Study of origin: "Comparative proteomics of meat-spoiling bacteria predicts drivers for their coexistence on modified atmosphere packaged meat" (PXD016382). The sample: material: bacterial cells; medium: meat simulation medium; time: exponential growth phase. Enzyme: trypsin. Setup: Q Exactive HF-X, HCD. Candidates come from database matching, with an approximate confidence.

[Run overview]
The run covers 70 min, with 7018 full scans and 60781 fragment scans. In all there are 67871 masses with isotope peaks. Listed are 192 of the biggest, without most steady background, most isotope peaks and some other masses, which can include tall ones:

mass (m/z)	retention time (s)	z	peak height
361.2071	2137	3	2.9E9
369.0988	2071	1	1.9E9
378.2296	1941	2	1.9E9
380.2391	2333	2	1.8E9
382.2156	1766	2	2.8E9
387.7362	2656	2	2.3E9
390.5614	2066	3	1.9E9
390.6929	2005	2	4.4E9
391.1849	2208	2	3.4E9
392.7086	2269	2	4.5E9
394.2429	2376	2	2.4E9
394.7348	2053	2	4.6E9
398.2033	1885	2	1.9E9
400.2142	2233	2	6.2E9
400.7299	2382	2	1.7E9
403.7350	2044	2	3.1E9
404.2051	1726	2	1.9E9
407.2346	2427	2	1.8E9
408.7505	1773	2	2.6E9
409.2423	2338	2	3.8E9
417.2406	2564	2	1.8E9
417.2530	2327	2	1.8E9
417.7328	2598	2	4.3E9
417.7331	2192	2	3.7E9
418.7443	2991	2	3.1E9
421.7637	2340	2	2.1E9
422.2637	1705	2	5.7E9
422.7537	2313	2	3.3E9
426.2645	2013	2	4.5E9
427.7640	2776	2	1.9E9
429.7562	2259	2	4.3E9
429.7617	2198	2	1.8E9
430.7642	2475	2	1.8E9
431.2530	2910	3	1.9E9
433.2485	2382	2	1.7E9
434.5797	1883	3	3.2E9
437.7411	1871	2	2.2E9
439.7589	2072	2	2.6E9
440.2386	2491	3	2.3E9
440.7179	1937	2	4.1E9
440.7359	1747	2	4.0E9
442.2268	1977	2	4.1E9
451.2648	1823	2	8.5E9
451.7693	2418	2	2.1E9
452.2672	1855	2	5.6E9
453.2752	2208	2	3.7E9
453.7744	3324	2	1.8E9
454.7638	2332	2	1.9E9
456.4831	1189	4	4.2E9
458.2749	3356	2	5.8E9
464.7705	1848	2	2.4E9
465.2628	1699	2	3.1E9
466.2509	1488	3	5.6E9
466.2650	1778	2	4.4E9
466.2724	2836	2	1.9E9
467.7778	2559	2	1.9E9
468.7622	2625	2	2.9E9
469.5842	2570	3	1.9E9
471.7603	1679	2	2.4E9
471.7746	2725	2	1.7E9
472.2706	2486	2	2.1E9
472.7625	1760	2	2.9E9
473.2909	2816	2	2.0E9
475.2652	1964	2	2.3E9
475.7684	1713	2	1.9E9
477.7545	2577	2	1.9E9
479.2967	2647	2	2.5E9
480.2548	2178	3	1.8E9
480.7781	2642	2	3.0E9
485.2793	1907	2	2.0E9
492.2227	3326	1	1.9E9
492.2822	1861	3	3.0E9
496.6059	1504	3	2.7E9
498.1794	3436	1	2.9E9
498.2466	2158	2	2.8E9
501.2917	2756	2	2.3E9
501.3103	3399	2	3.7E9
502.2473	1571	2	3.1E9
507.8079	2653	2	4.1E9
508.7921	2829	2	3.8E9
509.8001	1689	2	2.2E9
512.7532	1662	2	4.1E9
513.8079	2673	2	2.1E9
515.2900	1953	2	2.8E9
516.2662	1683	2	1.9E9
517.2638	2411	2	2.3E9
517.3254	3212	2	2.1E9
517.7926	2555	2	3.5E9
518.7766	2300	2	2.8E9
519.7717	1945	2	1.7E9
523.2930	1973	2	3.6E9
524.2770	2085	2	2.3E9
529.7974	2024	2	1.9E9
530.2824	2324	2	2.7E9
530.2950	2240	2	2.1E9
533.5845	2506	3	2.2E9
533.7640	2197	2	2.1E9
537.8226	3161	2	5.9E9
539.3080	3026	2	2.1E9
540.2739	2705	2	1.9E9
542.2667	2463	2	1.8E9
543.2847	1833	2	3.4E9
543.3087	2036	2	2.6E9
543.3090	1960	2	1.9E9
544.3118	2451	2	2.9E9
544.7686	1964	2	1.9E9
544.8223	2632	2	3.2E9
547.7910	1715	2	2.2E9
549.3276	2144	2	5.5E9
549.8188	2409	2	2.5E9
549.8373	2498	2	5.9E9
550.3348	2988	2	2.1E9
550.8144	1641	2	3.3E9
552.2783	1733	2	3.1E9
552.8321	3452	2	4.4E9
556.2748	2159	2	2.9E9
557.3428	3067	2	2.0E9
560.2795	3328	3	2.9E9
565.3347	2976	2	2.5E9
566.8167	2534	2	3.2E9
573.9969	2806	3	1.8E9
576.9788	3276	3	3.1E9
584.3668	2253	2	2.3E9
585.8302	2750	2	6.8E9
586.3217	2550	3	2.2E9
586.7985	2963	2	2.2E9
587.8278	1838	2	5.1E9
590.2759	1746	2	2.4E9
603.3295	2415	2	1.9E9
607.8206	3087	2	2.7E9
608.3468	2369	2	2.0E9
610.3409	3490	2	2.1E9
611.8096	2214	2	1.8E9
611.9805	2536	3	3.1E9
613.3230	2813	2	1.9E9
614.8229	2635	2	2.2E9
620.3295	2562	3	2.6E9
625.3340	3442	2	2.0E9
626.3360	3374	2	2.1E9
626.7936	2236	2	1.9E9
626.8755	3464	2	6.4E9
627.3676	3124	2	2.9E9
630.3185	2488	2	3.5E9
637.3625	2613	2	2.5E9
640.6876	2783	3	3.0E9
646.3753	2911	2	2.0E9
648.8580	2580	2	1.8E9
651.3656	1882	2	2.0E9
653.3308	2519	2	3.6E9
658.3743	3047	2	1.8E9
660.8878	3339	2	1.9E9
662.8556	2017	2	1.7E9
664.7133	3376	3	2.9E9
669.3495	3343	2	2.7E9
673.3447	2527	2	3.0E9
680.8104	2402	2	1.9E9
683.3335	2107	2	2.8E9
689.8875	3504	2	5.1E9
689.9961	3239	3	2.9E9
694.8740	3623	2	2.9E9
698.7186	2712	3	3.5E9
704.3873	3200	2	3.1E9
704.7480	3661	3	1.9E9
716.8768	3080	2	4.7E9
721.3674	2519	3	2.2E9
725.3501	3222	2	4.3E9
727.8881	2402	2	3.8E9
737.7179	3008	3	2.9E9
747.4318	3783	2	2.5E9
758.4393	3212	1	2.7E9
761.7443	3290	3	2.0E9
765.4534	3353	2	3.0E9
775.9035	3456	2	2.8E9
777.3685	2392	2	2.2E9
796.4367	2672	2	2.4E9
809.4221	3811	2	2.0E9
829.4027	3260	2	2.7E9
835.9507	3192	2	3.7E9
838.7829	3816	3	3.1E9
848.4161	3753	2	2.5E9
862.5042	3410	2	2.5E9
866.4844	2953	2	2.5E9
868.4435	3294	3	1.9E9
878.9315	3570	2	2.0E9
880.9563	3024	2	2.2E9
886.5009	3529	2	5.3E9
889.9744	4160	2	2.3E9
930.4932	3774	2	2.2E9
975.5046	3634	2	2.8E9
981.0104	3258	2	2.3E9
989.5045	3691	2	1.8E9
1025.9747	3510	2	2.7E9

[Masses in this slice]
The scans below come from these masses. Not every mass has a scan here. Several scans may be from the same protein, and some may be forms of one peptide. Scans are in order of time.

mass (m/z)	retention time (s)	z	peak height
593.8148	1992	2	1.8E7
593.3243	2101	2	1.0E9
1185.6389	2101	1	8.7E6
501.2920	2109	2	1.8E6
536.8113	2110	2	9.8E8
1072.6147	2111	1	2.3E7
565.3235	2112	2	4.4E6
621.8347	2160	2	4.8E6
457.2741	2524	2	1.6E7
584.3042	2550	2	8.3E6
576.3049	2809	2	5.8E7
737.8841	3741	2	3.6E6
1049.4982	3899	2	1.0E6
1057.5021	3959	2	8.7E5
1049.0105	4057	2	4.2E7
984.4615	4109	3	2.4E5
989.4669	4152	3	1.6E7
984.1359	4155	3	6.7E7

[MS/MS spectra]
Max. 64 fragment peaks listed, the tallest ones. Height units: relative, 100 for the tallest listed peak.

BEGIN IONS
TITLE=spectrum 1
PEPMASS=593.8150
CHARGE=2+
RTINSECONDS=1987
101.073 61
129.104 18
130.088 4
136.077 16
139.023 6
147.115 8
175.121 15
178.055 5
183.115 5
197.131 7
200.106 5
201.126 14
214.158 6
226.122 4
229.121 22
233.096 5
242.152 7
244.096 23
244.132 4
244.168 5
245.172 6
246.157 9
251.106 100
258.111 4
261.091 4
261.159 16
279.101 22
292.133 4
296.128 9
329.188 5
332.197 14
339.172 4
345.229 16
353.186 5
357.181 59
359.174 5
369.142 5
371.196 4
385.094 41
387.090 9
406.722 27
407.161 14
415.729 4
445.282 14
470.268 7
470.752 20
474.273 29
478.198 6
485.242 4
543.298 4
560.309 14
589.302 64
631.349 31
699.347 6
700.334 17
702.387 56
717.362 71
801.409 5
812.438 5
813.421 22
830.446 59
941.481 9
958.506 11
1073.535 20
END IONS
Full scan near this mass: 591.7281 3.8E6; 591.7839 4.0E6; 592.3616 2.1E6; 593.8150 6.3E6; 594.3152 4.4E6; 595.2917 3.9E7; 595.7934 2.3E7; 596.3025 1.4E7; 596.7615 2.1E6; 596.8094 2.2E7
Interpreted peaks:
mz,ion
175.121,y(1)
246.157,y(2)
345.229,y(3)
474.273,y(4)
589.302,y(5)
717.362,y(6)
830.446,y(7)
415.729,y(7)^2+
958.506,y(8)
1073.535,y(9)
229.121,b(2)
357.181,b(3)
470.268,b(4)
699.347,y(6)-H2O
700.334,y(6)-NH3
812.438,y(7)-H2O
813.421,y(7)-NH3
406.722,y(7)-H2O^2+
941.481,y(8)-NH3
470.752,y(8)-H2O^2+
339.172,b(3)-H2O
201.126,a(2)
329.188,a(3)
214.158,internal QL-CO
242.152,internal QL
244.096,internal DQ
485.242,internal DQLQ
101.073,imm Q
Match: IDQLQN(deam)EVAR
Certainty: 99%

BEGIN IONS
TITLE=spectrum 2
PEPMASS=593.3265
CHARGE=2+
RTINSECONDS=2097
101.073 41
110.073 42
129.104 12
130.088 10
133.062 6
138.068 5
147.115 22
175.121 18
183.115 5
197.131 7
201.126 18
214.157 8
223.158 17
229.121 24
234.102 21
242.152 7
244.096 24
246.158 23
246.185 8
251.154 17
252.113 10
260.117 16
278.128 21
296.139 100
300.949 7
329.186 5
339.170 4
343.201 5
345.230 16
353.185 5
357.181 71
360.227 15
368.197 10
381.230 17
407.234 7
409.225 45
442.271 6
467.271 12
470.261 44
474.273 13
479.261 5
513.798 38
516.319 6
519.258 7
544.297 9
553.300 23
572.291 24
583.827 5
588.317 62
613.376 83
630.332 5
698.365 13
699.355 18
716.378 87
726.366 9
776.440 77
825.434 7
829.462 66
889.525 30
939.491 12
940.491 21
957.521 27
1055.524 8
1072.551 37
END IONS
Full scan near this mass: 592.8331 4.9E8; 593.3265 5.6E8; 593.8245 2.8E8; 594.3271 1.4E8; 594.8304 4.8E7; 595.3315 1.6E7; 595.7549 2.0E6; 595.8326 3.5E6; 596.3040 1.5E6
Relative to scan 1, this peptide measures about 0.98 Da lighter. Recurring here: that scan's b(2), b(3), y(1), y(2), y(3) and y(4). Shifted by that mass: scan 1's y(5) to 588.317, y(6) to 716.378, y(7) to 829.462, y(8) to 957.521, y(9) to 1072.551.
Interpreted peaks:
mz,ion
175.121,y(1)
246.158,y(2)
345.230,y(3)
474.273,y(4)
588.317,y(5)
716.378,y(6)
829.462,y(7)
957.521,y(8)
479.261,y(8)^2+
1072.551,y(9)
229.121,b(2)
357.181,b(3)
940.491,b(8)
698.365,y(6)-H2O
699.355,y(6)-NH3
1055.524,y(9)-NH3
339.170,b(3)-H2O
201.126,a(2)
329.186,a(3)
214.157,internal QL-CO
242.152,internal QL
244.096,internal DQ
101.073,imm Q
Match: IDQLQNEVAR
Certainty: 90%
Probably co-isolated: GTHIYPGVNVK, 2+, precursor 592.83. Ions: y(1) 147.115, y(2) 246.185, b(3) 296.139, y(3) 360.227, b(4) 409.225, y(5) 516.319, b(5) 572.291, y(6) 613.376, b(7) 726.366, y(7) 776.440, b(8) 825.434, y(8) 889.525

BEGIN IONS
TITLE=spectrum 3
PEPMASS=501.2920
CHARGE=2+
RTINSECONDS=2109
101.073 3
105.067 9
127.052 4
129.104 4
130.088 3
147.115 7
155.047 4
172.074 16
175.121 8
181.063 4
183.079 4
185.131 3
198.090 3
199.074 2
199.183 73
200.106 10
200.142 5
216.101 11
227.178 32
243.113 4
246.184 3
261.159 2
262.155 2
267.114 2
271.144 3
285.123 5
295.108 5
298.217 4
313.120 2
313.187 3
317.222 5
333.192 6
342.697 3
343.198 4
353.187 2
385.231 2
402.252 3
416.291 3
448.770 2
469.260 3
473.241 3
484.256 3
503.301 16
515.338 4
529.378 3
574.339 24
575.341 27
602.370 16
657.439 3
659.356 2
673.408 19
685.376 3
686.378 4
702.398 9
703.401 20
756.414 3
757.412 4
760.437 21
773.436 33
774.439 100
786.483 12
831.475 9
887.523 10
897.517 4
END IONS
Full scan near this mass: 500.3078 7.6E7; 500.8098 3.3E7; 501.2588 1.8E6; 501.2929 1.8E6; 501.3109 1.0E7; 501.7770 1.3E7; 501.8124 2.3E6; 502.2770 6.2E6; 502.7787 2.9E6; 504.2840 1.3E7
Interpreted peaks:
mz,ion
147.115,y(1)
246.184,y(2)
317.222,y(3)
416.291,y(4)
529.378,y(5)
657.439,y(6)
786.483,y(7)
216.101,b(2)
129.104,y(1)-H2O
130.088,y(1)-NH3
385.231,y(7)-NH3^2+
897.517,y(8)-NH3
448.770,y(8)-H2O^2+
198.090,b(2)-H2O
199.074,b(2)-NH3
101.073,imm Q
Match: SQEQLVAVK
Certainty: 90%

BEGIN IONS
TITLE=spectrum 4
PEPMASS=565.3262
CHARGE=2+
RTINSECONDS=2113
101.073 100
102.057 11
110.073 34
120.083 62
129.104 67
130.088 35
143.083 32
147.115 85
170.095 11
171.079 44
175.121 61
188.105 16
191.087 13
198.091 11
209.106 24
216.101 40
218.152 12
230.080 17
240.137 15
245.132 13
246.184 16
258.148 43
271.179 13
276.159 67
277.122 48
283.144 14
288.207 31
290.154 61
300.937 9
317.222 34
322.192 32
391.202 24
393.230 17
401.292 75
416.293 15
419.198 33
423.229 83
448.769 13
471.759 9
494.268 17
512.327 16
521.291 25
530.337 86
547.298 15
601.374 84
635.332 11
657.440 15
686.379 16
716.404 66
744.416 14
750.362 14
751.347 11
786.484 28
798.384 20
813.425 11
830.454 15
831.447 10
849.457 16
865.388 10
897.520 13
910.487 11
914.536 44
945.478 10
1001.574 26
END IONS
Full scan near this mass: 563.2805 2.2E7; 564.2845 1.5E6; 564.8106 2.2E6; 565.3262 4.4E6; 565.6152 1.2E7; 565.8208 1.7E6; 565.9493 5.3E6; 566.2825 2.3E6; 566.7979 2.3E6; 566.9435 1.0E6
Relative to scan 3, the neutral mass is about 128.07 Da heavier. The peaks in common include that scan's y(1), y(2), y(3), y(4), y(6) and y(7).
Interpreted peaks:
mz,ion
147.115,y(1)
246.184,y(2)
317.222,y(3)
416.293,y(4)
657.440,y(6)
786.484,y(7)
914.536,y(8)
1001.574,y(9)
216.101,b(2)
813.425,b(7)
129.104,y(1)-H2O
130.088,y(1)-NH3
897.520,y(8)-NH3
448.769,y(8)-H2O^2+
198.091,b(2)-H2O
101.073,a(1)
188.105,a(2)
102.057,imm E
Match: (cam)-ASQEQLVAVK
Certainty: 75%

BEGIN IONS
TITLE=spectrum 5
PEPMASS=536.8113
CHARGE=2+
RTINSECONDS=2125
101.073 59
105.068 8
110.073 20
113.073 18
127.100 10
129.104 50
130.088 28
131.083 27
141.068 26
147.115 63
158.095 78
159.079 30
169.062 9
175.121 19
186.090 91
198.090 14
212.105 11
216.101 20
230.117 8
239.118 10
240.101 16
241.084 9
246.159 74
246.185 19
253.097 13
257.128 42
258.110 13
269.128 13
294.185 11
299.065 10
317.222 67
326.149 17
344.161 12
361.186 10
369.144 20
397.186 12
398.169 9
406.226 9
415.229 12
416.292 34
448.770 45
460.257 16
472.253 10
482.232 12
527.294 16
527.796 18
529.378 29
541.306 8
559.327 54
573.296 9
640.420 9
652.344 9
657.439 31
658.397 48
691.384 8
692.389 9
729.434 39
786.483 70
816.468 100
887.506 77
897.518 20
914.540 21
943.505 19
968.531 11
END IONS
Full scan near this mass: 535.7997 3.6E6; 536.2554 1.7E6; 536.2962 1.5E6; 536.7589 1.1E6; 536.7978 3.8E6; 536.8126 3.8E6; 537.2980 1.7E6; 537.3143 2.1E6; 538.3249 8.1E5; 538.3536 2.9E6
Relative to scan 3, the neutral mass is about 71.04 Da heavier. Recurring here: scan 3's y(1), y(2), y(3), y(4), y(5), y(6) and y(7).
Interpreted peaks:
mz,ion
147.115,y(1)
246.185,y(2)
317.222,y(3)
416.292,y(4)
529.378,y(5)
657.439,y(6)
786.483,y(7)
914.540,y(8)
159.079,b(2)
129.104,y(1)-H2O
130.088,y(1)-NH3
897.518,y(8)-NH3
448.770,y(8)-H2O^2+
141.068,b(2)-H2O
269.128,b(3)-H2O
398.169,b(4)-H2O
131.083,a(2)
101.073,imm Q
Match: ASQEQLVAVK
Certainty: 99%
Probably co-isolated: NAASAVVVDAR, 2+, precursor 536.80. Ions: y(1) 175.121, b(2) 186.090, y(2) 246.159, b(3) 257.128, b(4) 344.161, y(3) 361.186, y(4) 460.257, y(5) 559.327, y(6) 658.397, y(7) 729.434, y(8) 816.468, y(9) 887.506

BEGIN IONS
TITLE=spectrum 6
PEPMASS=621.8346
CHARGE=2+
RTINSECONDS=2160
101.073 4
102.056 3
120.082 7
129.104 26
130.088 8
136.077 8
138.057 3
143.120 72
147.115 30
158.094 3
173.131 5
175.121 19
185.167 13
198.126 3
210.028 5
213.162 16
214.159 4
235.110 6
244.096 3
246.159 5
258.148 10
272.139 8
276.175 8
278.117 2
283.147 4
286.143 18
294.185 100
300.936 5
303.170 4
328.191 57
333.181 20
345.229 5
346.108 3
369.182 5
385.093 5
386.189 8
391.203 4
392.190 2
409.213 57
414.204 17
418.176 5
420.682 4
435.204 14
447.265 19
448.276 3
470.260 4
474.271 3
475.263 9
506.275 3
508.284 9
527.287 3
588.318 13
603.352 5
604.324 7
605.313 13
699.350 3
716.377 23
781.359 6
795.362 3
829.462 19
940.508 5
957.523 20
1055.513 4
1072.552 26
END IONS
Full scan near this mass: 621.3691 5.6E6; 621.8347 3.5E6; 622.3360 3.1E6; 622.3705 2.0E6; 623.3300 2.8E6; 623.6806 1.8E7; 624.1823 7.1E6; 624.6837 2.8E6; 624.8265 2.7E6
Compared with scan 2, the neutral mass is about 57.02 Da heavier. Recurring here: scan 2's y(2), y(3), y(4), y(5), y(6), y(7), y(8) and y(9). Shifted by that mass: that scan's b(2) to 286.143, b(3) to 414.204.
Interpreted peaks:
mz,ion
175.121,y(1)
246.159,y(2)
345.229,y(3)
474.271,y(4)
588.318,y(5)
716.377,y(6)
829.462,y(7)
957.523,y(8)
1072.552,y(9)
286.143,b(2)
414.204,b(3)
527.287,b(4)
158.094,y(1)-NH3
699.350,y(6)-NH3
470.260,y(8)-H2O^2+
143.120,a(1)
258.148,a(2)
101.073,imm Q
102.056,imm E
Match: (cam)-IDQLQNEVAR
Certainty: 85%

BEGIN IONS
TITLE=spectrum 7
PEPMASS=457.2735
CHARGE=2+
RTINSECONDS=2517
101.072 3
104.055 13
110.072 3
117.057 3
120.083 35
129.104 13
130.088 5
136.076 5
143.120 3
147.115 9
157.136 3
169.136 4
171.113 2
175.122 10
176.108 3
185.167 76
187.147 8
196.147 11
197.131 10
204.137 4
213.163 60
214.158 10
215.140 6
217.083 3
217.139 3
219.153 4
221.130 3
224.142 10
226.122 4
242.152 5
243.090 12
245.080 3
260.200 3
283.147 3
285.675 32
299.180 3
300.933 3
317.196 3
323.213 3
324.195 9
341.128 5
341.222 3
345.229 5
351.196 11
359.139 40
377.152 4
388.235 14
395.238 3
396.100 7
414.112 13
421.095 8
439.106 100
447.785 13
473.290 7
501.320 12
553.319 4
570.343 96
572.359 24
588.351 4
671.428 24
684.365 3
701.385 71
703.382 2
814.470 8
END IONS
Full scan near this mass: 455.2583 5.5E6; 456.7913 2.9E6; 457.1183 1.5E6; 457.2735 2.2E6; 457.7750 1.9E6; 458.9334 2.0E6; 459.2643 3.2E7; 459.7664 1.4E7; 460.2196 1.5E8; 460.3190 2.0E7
Interpreted peaks:
mz,ion
175.122,y(1)
345.229,y(3)
473.290,y(4)
570.343,y(5)
285.675,y(5)^2+
701.385,y(6)
351.196,y(6)^2+
814.470,y(7)
213.163,b(2)
553.319,y(5)-NH3
684.365,y(6)-NH3
185.167,a(2)
143.120,internal GL-CO
171.113,internal GL
226.122,internal PQ
101.072,imm Q
104.055,imm M
Match: VIMPQGLR
Certainty: 99%
Probably co-isolated: QLVALAAAR, 2+, precursor 456.79. Ions: b(2) 242.152, y(3) 317.196, b(3) 341.222, y(4) 388.235, y(5) 501.320, y(6) 572.359, y(7) 671.428

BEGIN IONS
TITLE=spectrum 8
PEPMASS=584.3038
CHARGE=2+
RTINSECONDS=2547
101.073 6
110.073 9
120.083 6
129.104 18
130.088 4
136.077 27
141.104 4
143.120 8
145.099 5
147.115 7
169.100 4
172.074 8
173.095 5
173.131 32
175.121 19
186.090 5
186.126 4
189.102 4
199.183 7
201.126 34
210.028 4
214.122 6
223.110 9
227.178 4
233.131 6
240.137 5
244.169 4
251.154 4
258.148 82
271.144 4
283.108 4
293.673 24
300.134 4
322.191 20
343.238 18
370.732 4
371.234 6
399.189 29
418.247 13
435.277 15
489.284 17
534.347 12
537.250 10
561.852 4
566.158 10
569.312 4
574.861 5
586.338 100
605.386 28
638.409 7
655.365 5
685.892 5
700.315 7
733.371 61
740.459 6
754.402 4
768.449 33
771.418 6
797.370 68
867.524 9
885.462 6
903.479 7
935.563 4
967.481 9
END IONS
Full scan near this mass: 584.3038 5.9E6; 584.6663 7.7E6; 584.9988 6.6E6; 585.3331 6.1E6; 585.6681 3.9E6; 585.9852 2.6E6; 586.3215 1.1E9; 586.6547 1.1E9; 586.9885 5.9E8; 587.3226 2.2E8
Interpreted peaks:
mz,ion
175.121,y(1)
537.250,y(5)
700.315,y(6)
797.370,y(7)
399.189,y(7)^2+
967.481,y(9)
201.126,b(2)
258.148,b(3)
371.234,b(4)
733.371,y(7)-CH4SO
903.479,y(9)-CH4SO
240.137,b(3)-H2O
173.131,a(2)
343.238,a(4)
136.077,imm Y
Match: SLGLPYGSAM(ox)R
Certainty: 99%
Probably co-isolated: ALHIVAYVNGQPAATAR, 3+, precursor 584.66. Ions: b(3) 322.191, y(4) 418.247, b(4) 435.277, y(5) 489.284, b(5) 534.347, y(6) 586.338, b(6) 605.386, b(7) 768.449, y(8) 771.418, b(8) 867.524, y(9) 885.462

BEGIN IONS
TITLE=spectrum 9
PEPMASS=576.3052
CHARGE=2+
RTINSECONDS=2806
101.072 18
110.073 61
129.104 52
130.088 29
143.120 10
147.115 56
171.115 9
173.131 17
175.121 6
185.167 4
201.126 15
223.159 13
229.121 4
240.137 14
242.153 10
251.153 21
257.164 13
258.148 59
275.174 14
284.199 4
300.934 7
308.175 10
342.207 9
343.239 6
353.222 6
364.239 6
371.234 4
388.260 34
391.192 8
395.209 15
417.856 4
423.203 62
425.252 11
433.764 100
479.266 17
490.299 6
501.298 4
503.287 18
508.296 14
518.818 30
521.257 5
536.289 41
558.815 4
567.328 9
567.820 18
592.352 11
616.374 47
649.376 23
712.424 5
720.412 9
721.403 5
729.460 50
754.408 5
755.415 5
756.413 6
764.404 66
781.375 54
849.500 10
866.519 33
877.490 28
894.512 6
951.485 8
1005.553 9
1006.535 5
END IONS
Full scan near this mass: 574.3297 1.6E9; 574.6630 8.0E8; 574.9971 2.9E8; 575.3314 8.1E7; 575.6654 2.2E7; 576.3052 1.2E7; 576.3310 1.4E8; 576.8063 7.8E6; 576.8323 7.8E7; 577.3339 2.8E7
Against scan 8, the neutral mass is about 16.00 Da lighter. Shared peaks include scan 8's b(2), b(3), b(4) and y(1). Shifted by that mass, divided by the ion's charge: scan 8's y(5) to 521.257, y(7) to 781.375, y(7)^2+ to 391.192, y(9) to 951.485.
Interpreted peaks:
mz,ion
175.121,y(1)
521.257,y(5)
781.375,y(7)
391.192,y(7)^2+
951.485,y(9)
201.126,b(2)
258.148,b(3)
371.234,b(4)
240.137,b(3)-H2O
353.222,b(4)-H2O
173.131,a(2)
343.239,a(4)
Match: SLGLPYGSAMR
Certainty: 98%

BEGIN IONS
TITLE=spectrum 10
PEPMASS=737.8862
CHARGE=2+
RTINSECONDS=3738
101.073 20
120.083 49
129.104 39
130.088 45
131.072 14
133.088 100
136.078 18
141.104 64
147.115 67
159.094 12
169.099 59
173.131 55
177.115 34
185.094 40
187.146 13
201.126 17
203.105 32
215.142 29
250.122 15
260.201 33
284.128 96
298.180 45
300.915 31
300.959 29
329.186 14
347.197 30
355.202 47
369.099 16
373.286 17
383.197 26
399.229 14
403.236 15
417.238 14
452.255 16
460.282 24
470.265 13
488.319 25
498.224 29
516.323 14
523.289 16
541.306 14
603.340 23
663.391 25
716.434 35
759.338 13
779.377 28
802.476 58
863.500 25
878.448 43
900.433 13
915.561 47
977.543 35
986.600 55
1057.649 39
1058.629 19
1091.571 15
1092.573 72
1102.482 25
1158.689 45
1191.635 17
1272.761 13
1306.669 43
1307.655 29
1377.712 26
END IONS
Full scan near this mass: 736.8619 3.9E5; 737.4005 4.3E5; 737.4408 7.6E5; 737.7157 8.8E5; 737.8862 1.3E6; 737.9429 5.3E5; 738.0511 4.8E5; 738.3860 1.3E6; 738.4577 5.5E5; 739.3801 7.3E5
Interpreted peaks:
mz,ion
147.115,y(1)
260.201,y(2)
373.286,y(3)
488.319,y(4)
603.340,y(5)
716.434,y(6)
863.500,y(7)
977.543,y(8)
1092.573,y(9)
1191.635,y(10)
1306.669,y(11)
1377.712,y(12)
169.099,b(2)
284.128,b(3)
383.197,b(4)
498.224,b(5)
759.338,b(7)
1102.482,b(10)
129.104,y(1)-H2O
130.088,y(1)-NH3
141.104,a(2)
355.202,a(4)
120.083,imm F
Match: PADVDNFLDDIIK
Certainty: 99%

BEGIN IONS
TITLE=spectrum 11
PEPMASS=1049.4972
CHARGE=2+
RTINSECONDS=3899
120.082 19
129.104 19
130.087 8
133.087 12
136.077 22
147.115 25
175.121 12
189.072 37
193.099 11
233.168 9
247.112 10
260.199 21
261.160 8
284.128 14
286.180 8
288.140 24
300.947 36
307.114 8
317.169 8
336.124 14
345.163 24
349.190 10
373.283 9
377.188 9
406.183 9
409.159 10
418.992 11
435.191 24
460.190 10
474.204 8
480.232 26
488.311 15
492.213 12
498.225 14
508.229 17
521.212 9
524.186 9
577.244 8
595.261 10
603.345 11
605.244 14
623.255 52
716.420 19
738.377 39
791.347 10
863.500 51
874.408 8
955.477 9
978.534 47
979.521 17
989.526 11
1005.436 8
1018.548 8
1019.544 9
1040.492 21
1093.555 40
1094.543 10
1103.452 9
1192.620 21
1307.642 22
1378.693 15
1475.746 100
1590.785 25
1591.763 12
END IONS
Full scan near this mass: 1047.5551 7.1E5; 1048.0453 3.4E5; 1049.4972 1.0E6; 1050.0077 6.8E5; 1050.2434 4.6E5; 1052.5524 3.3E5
Against scan 10, the neutral mass is about 623.22 Da heavier. Shared peaks include that scan's y(1), y(2), y(3), y(4), y(5), y(6) and y(7).
Interpreted peaks:
mz,ion
147.115,y(1)
260.199,y(2)
373.283,y(3)
488.311,y(4)
603.345,y(5)
716.420,y(6)
863.500,y(7)
978.534,y(8)
1093.555,y(9)
1192.620,y(10)
1307.642,y(11)
1378.693,y(12)
1475.746,y(13)
738.377,y(13)^2+
1590.785,y(14)
955.477,y(17)^2+
189.072,b(2)
288.140,b(3)
345.163,b(4)
508.229,b(5)
623.255,b(6)
791.347,b(8)
1005.436,b(10)
129.104,y(1)-H2O
130.087,y(1)-NH3
605.244,b(6)-H2O
317.169,a(4)
480.232,a(5)
595.261,a(6)
1040.492,precursor-H2O^2+
233.168,internal FL-CO
261.160,internal FL
284.128,internal DPA
336.124,internal GYD
377.188,internal GVGY
435.191,internal VGYD
498.225,internal PADVD
120.082,imm F
136.077,imm Y
Match: MGVGYDPADVDN(deam)FLDDIIK
Certainty: 99%

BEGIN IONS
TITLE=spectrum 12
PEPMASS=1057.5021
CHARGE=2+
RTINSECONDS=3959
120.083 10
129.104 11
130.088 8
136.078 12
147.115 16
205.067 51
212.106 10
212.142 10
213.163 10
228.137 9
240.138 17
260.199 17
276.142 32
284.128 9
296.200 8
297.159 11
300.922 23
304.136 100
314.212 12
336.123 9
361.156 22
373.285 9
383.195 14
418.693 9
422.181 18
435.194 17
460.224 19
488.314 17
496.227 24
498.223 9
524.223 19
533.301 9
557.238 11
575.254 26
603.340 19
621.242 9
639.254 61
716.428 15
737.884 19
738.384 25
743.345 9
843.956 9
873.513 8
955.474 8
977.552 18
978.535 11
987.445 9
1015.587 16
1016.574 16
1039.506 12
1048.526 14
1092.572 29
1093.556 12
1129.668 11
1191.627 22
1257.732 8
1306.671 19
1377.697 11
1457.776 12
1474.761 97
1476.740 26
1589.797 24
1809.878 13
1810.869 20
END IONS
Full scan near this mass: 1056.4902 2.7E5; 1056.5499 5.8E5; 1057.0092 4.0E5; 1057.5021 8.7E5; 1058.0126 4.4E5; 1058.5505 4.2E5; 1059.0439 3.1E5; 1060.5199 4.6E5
Interpreted peaks:
mz,ion
147.115,y(1)
260.199,y(2)
373.285,y(3)
488.314,y(4)
603.340,y(5)
716.428,y(6)
977.552,y(8)
1092.572,y(9)
1191.627,y(10)
1306.671,y(11)
1377.697,y(12)
1474.761,y(13)
737.884,y(13)^2+
1589.797,y(14)
1809.878,y(16)
205.067,b(2)
304.136,b(3)
361.156,b(4)
524.223,b(5)
639.254,b(6)
129.104,y(1)-H2O
130.088,y(1)-NH3
240.138,b(3)-CH4SO
297.159,b(4)-CH4SO
460.224,b(5)-CH4SO
575.254,b(6)-CH4SO
621.242,b(6)-H2O
743.345,b(8)-CH4SO
276.142,a(3)
496.227,a(5)
284.128,internal DPA
336.123,internal GYD
383.195,internal PADV
435.194,internal VGYD
498.223,internal PADVD
120.083,imm F
136.078,imm Y
738.384,y(13)^2+ isotope
1810.869,y(16) isotope
Match: M(ox)GVGYDPADVDNFLDDIIK isolated at M+1
Certainty: 99%

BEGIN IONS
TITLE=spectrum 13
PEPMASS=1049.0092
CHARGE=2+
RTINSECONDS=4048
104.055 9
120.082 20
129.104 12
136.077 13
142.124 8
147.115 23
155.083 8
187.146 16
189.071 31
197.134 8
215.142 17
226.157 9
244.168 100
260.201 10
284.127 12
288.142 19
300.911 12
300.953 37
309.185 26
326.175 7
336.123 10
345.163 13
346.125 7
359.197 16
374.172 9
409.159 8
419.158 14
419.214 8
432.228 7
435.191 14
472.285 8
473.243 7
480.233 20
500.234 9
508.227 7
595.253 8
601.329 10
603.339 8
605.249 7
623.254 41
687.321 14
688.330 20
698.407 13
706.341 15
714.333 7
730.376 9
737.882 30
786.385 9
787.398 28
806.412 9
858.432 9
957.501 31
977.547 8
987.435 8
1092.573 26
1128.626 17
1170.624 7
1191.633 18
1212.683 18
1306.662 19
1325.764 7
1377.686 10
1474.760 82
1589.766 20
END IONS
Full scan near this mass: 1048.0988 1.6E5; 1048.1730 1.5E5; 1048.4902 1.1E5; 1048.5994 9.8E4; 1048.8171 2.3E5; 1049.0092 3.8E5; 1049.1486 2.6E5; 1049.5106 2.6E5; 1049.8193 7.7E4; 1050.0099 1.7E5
Compared with scan 11, this peptide measures about 0.98 Da lighter. Shared peaks include scan 11's b(2), b(3), b(4), b(5), b(6), y(1), y(2) and y(5). Shifted by that mass: scan 11's y(8) to 977.547, y(9) to 1092.573, y(10) to 1191.633, y(11) to 1306.662, y(12) to 1377.686.
Interpreted peaks:
mz,ion
147.115,y(1)
260.201,y(2)
603.339,y(5)
977.547,y(8)
1092.573,y(9)
1191.633,y(10)
1306.662,y(11)
1377.686,y(12)
1474.760,y(13)
737.882,y(13)^2+
1589.766,y(14)
189.071,b(2)
288.142,b(3)
345.163,b(4)
508.227,b(5)
623.254,b(6)
129.104,y(1)-H2O
698.407,y(6)-H2O
786.385,y(14)-H2O^2+
605.249,b(6)-H2O
987.435,b(10)-H2O
480.233,a(5)
284.127,internal DPA
336.123,internal GYD
435.191,internal VGYD
104.055,imm M
120.082,imm F
136.077,imm Y
Match: MGVGYDPADVDNFLDDIIK
Certainty: 99%

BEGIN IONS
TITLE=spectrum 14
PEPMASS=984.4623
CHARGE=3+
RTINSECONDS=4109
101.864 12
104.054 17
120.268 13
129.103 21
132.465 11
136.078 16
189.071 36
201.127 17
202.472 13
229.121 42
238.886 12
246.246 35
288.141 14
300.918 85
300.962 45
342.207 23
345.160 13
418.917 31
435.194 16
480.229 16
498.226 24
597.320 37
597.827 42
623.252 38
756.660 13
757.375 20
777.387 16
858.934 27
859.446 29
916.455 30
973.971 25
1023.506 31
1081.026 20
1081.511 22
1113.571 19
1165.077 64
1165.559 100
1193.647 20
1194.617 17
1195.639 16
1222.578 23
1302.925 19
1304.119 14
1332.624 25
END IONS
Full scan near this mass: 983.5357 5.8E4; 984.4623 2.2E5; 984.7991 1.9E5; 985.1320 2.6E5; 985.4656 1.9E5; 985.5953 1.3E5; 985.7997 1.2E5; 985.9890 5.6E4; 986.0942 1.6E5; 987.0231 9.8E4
Against scan 11, the neutral mass is about 853.39 Da heavier. Recurring here: that scan's b(2), b(3), b(4) and b(6). Shifted by that mass, divided by the ion's charge: scan 11's y(2) to 1113.571 (y(10) here), y(13)^2+ to 1165.077 (y(21)^2+ here).
Interpreted peaks:
mz,ion
757.375,y(7)
1113.571,y(10)
858.934,y(15)^2+
916.455,y(16)^2+
973.971,y(17)^2+
1023.506,y(18)^2+
1081.026,y(19)^2+
1165.077,y(21)^2+
1222.578,y(22)^2+
1304.119,y(23)^2+
1332.624,y(24)^2+
189.071,b(2)
288.141,b(3)
345.160,b(4)
623.252,b(6)
342.207,internal DII
435.194,internal VGYD
498.226,internal PADVD
104.054,imm M
136.078,imm Y
Match: MGVGYDPADVDN(deam)FLDDIIKDYGAYAGR
Certainty: 85%

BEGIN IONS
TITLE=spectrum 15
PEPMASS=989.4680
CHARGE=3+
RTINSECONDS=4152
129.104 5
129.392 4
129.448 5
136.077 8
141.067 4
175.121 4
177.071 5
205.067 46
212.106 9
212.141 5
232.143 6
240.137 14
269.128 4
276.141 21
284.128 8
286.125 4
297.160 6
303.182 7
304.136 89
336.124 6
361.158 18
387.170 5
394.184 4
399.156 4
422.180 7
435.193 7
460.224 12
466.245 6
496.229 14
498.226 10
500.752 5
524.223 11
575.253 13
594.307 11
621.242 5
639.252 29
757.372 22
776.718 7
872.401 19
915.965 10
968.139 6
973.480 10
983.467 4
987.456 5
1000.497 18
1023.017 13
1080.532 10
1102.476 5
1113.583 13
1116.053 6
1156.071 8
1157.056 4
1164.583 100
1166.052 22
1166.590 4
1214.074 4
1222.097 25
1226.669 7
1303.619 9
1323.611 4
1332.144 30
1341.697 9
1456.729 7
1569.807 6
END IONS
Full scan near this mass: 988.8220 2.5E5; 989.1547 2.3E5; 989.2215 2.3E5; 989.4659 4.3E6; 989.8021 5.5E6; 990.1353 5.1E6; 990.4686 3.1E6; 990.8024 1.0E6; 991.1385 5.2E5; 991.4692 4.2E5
Interpreted peaks:
mz,ion
175.121,y(1)
232.143,y(2)
303.182,y(3)
466.245,y(4)
594.307,y(6)
757.372,y(7)
872.401,y(8)
1000.497,y(9)
500.752,y(9)^2+
1113.583,y(10)
1226.669,y(11)
1341.697,y(12)
1456.729,y(13)
1569.807,y(14)
915.965,y(16)^2+
973.480,y(17)^2+
1023.017,y(18)^2+
1080.532,y(19)^2+
1116.053,y(20)^2+
1164.583,y(21)^2+
1222.097,y(22)^2+
1303.619,y(23)^2+
1332.144,y(24)^2+
205.067,b(2)
304.136,b(3)
361.158,b(4)
524.223,b(5)
639.252,b(6)
1156.071,y(21)-NH3^2+
141.067,b(2)-CH4SO
240.137,b(3)-CH4SO
286.125,b(3)-H2O
297.160,b(4)-CH4SO
460.224,b(5)-CH4SO
575.253,b(6)-CH4SO
621.242,b(6)-H2O
1323.611,b(24)-H2O^2+
177.071,a(2)
276.141,a(3)
496.229,a(5)
968.139,precursor-CH4SO^3+
983.467,precursor-H2O^3+
284.128,internal DPA
336.124,internal GYD
399.156,internal DPAD
435.193,internal VGYD
498.226,internal PADVD
136.077,imm Y
Match: M(ox)GVGYDPADVDNFLDDIIKDYGAYAGR
Certainty: 99%

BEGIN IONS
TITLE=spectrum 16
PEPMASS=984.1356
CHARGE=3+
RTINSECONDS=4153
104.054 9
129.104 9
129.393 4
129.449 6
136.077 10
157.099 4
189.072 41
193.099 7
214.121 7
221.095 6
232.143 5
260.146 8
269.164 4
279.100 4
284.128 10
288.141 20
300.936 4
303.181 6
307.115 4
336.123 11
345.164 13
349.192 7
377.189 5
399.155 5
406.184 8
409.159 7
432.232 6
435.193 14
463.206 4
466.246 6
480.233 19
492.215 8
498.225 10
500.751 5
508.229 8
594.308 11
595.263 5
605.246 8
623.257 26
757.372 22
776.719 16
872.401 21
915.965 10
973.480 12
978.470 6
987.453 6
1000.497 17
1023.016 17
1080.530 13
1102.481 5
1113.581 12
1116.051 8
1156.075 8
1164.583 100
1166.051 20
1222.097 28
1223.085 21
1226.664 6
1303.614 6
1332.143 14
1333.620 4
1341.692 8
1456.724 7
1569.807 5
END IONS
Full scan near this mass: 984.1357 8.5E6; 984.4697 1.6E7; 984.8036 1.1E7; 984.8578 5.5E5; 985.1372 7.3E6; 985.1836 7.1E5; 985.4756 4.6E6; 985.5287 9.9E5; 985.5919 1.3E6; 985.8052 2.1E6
Against scan 14, this peptide measures about 0.98 Da lighter. The peaks in common include that scan's b(2), b(3), b(4), b(6), y(7) and y(10). Shifted by that mass, divided by the ion's charge: that scan's y(16)^2+ to 915.965, y(17)^2+ to 973.480, y(18)^2+ to 1023.016, y(19)^2+ to 1080.530, y(21)^2+ to 1164.583.
Interpreted peaks:
mz,ion
232.143,y(2)
303.181,y(3)
466.246,y(4)
594.308,y(6)
757.372,y(7)
872.401,y(8)
1000.497,y(9)
500.751,y(9)^2+
1113.581,y(10)
1226.664,y(11)
1341.692,y(12)
1456.724,y(13)
1569.807,y(14)
915.965,y(16)^2+
973.480,y(17)^2+
1023.016,y(18)^2+
1080.530,y(19)^2+
1116.051,y(20)^2+
1164.583,y(21)^2+
1222.097,y(22)^2+
1303.614,y(23)^2+
1332.143,y(24)^2+
189.072,b(2)
288.141,b(3)
345.164,b(4)
508.229,b(5)
623.257,b(6)
605.246,b(6)-H2O
260.146,a(3)
480.233,a(5)
595.263,a(6)
129.104,internal GV-CO
157.099,internal GV
193.099,internal GY-CO
214.121,internal GVG
221.095,internal GY
279.100,internal YD
284.128,internal DPA
336.123,internal GYD
377.189,internal GVGY
399.155,internal DPAD
435.193,internal VGYD
498.225,internal PADVD
104.054,imm M
136.077,imm Y
Match: MGVGYDPADVDNFLDDIIKDYGAYAGR
Certainty: 99%

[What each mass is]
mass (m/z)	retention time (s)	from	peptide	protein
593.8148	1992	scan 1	IDQLQN(deam)EVAR	gpsB
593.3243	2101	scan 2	IDQLQNEVAR	gpsB
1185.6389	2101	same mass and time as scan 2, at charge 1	IDQLQNEVAR	gpsB
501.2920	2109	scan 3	SQEQLVAVK	gpsB
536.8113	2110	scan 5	ASQEQLVAVK	gpsB
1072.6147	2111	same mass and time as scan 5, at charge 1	ASQEQLVAVK	gpsB
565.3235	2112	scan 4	(cam)-ASQEQLVAVK (uncertain)	gpsB, if the peptide is right
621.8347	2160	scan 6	(cam)-IDQLQNEVAR	gpsB
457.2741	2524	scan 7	VIMPQGLR	ABC transporter substrate-binding protein/permease (A0AB35FXG3)
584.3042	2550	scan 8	SLGLPYGSAM(ox)R	ABC transporter substrate-binding protein/permease (A0AB35FXG3)
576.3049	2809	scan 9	SLGLPYGSAMR	ABC transporter substrate-binding protein/permease (A0AB35FXG3)
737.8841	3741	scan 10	PADVDNFLDDIIK	gpsB
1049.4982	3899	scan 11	MGVGYDPADVDN(deam)FLDDIIK	gpsB
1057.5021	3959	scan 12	M(ox)GVGYDPADVDNFLDDIIK isolated at M+1	gpsB
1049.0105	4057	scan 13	MGVGYDPADVDNFLDDIIK	gpsB
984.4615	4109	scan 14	MGVGYDPADVDN(deam)FLDDIIKDYGAYAGR	gpsB
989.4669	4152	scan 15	M(ox)GVGYDPADVDNFLDDIIKDYGAYAGR	gpsB
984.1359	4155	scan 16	MGVGYDPADVDNFLDDIIKDYGAYAGR	gpsB

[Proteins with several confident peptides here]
- Scans 1, 2, 3, 5, 6, 10, 11, 12, 13, 14, 15 and 16: 6 peptides of Cell division regulator GpsB (gpsB, A0AB35FZB7). These scans cover residues 21-57 and 64-73 of its 129 residues. Scan 4 may belong here too.
- Scans 7, 8 and 9: 2 peptides of ABC transporter substrate-binding protein/permease (KII88_01910, A0AB35FXG3). These scans cover residues 386-396 and 398-405 of its 477 residues.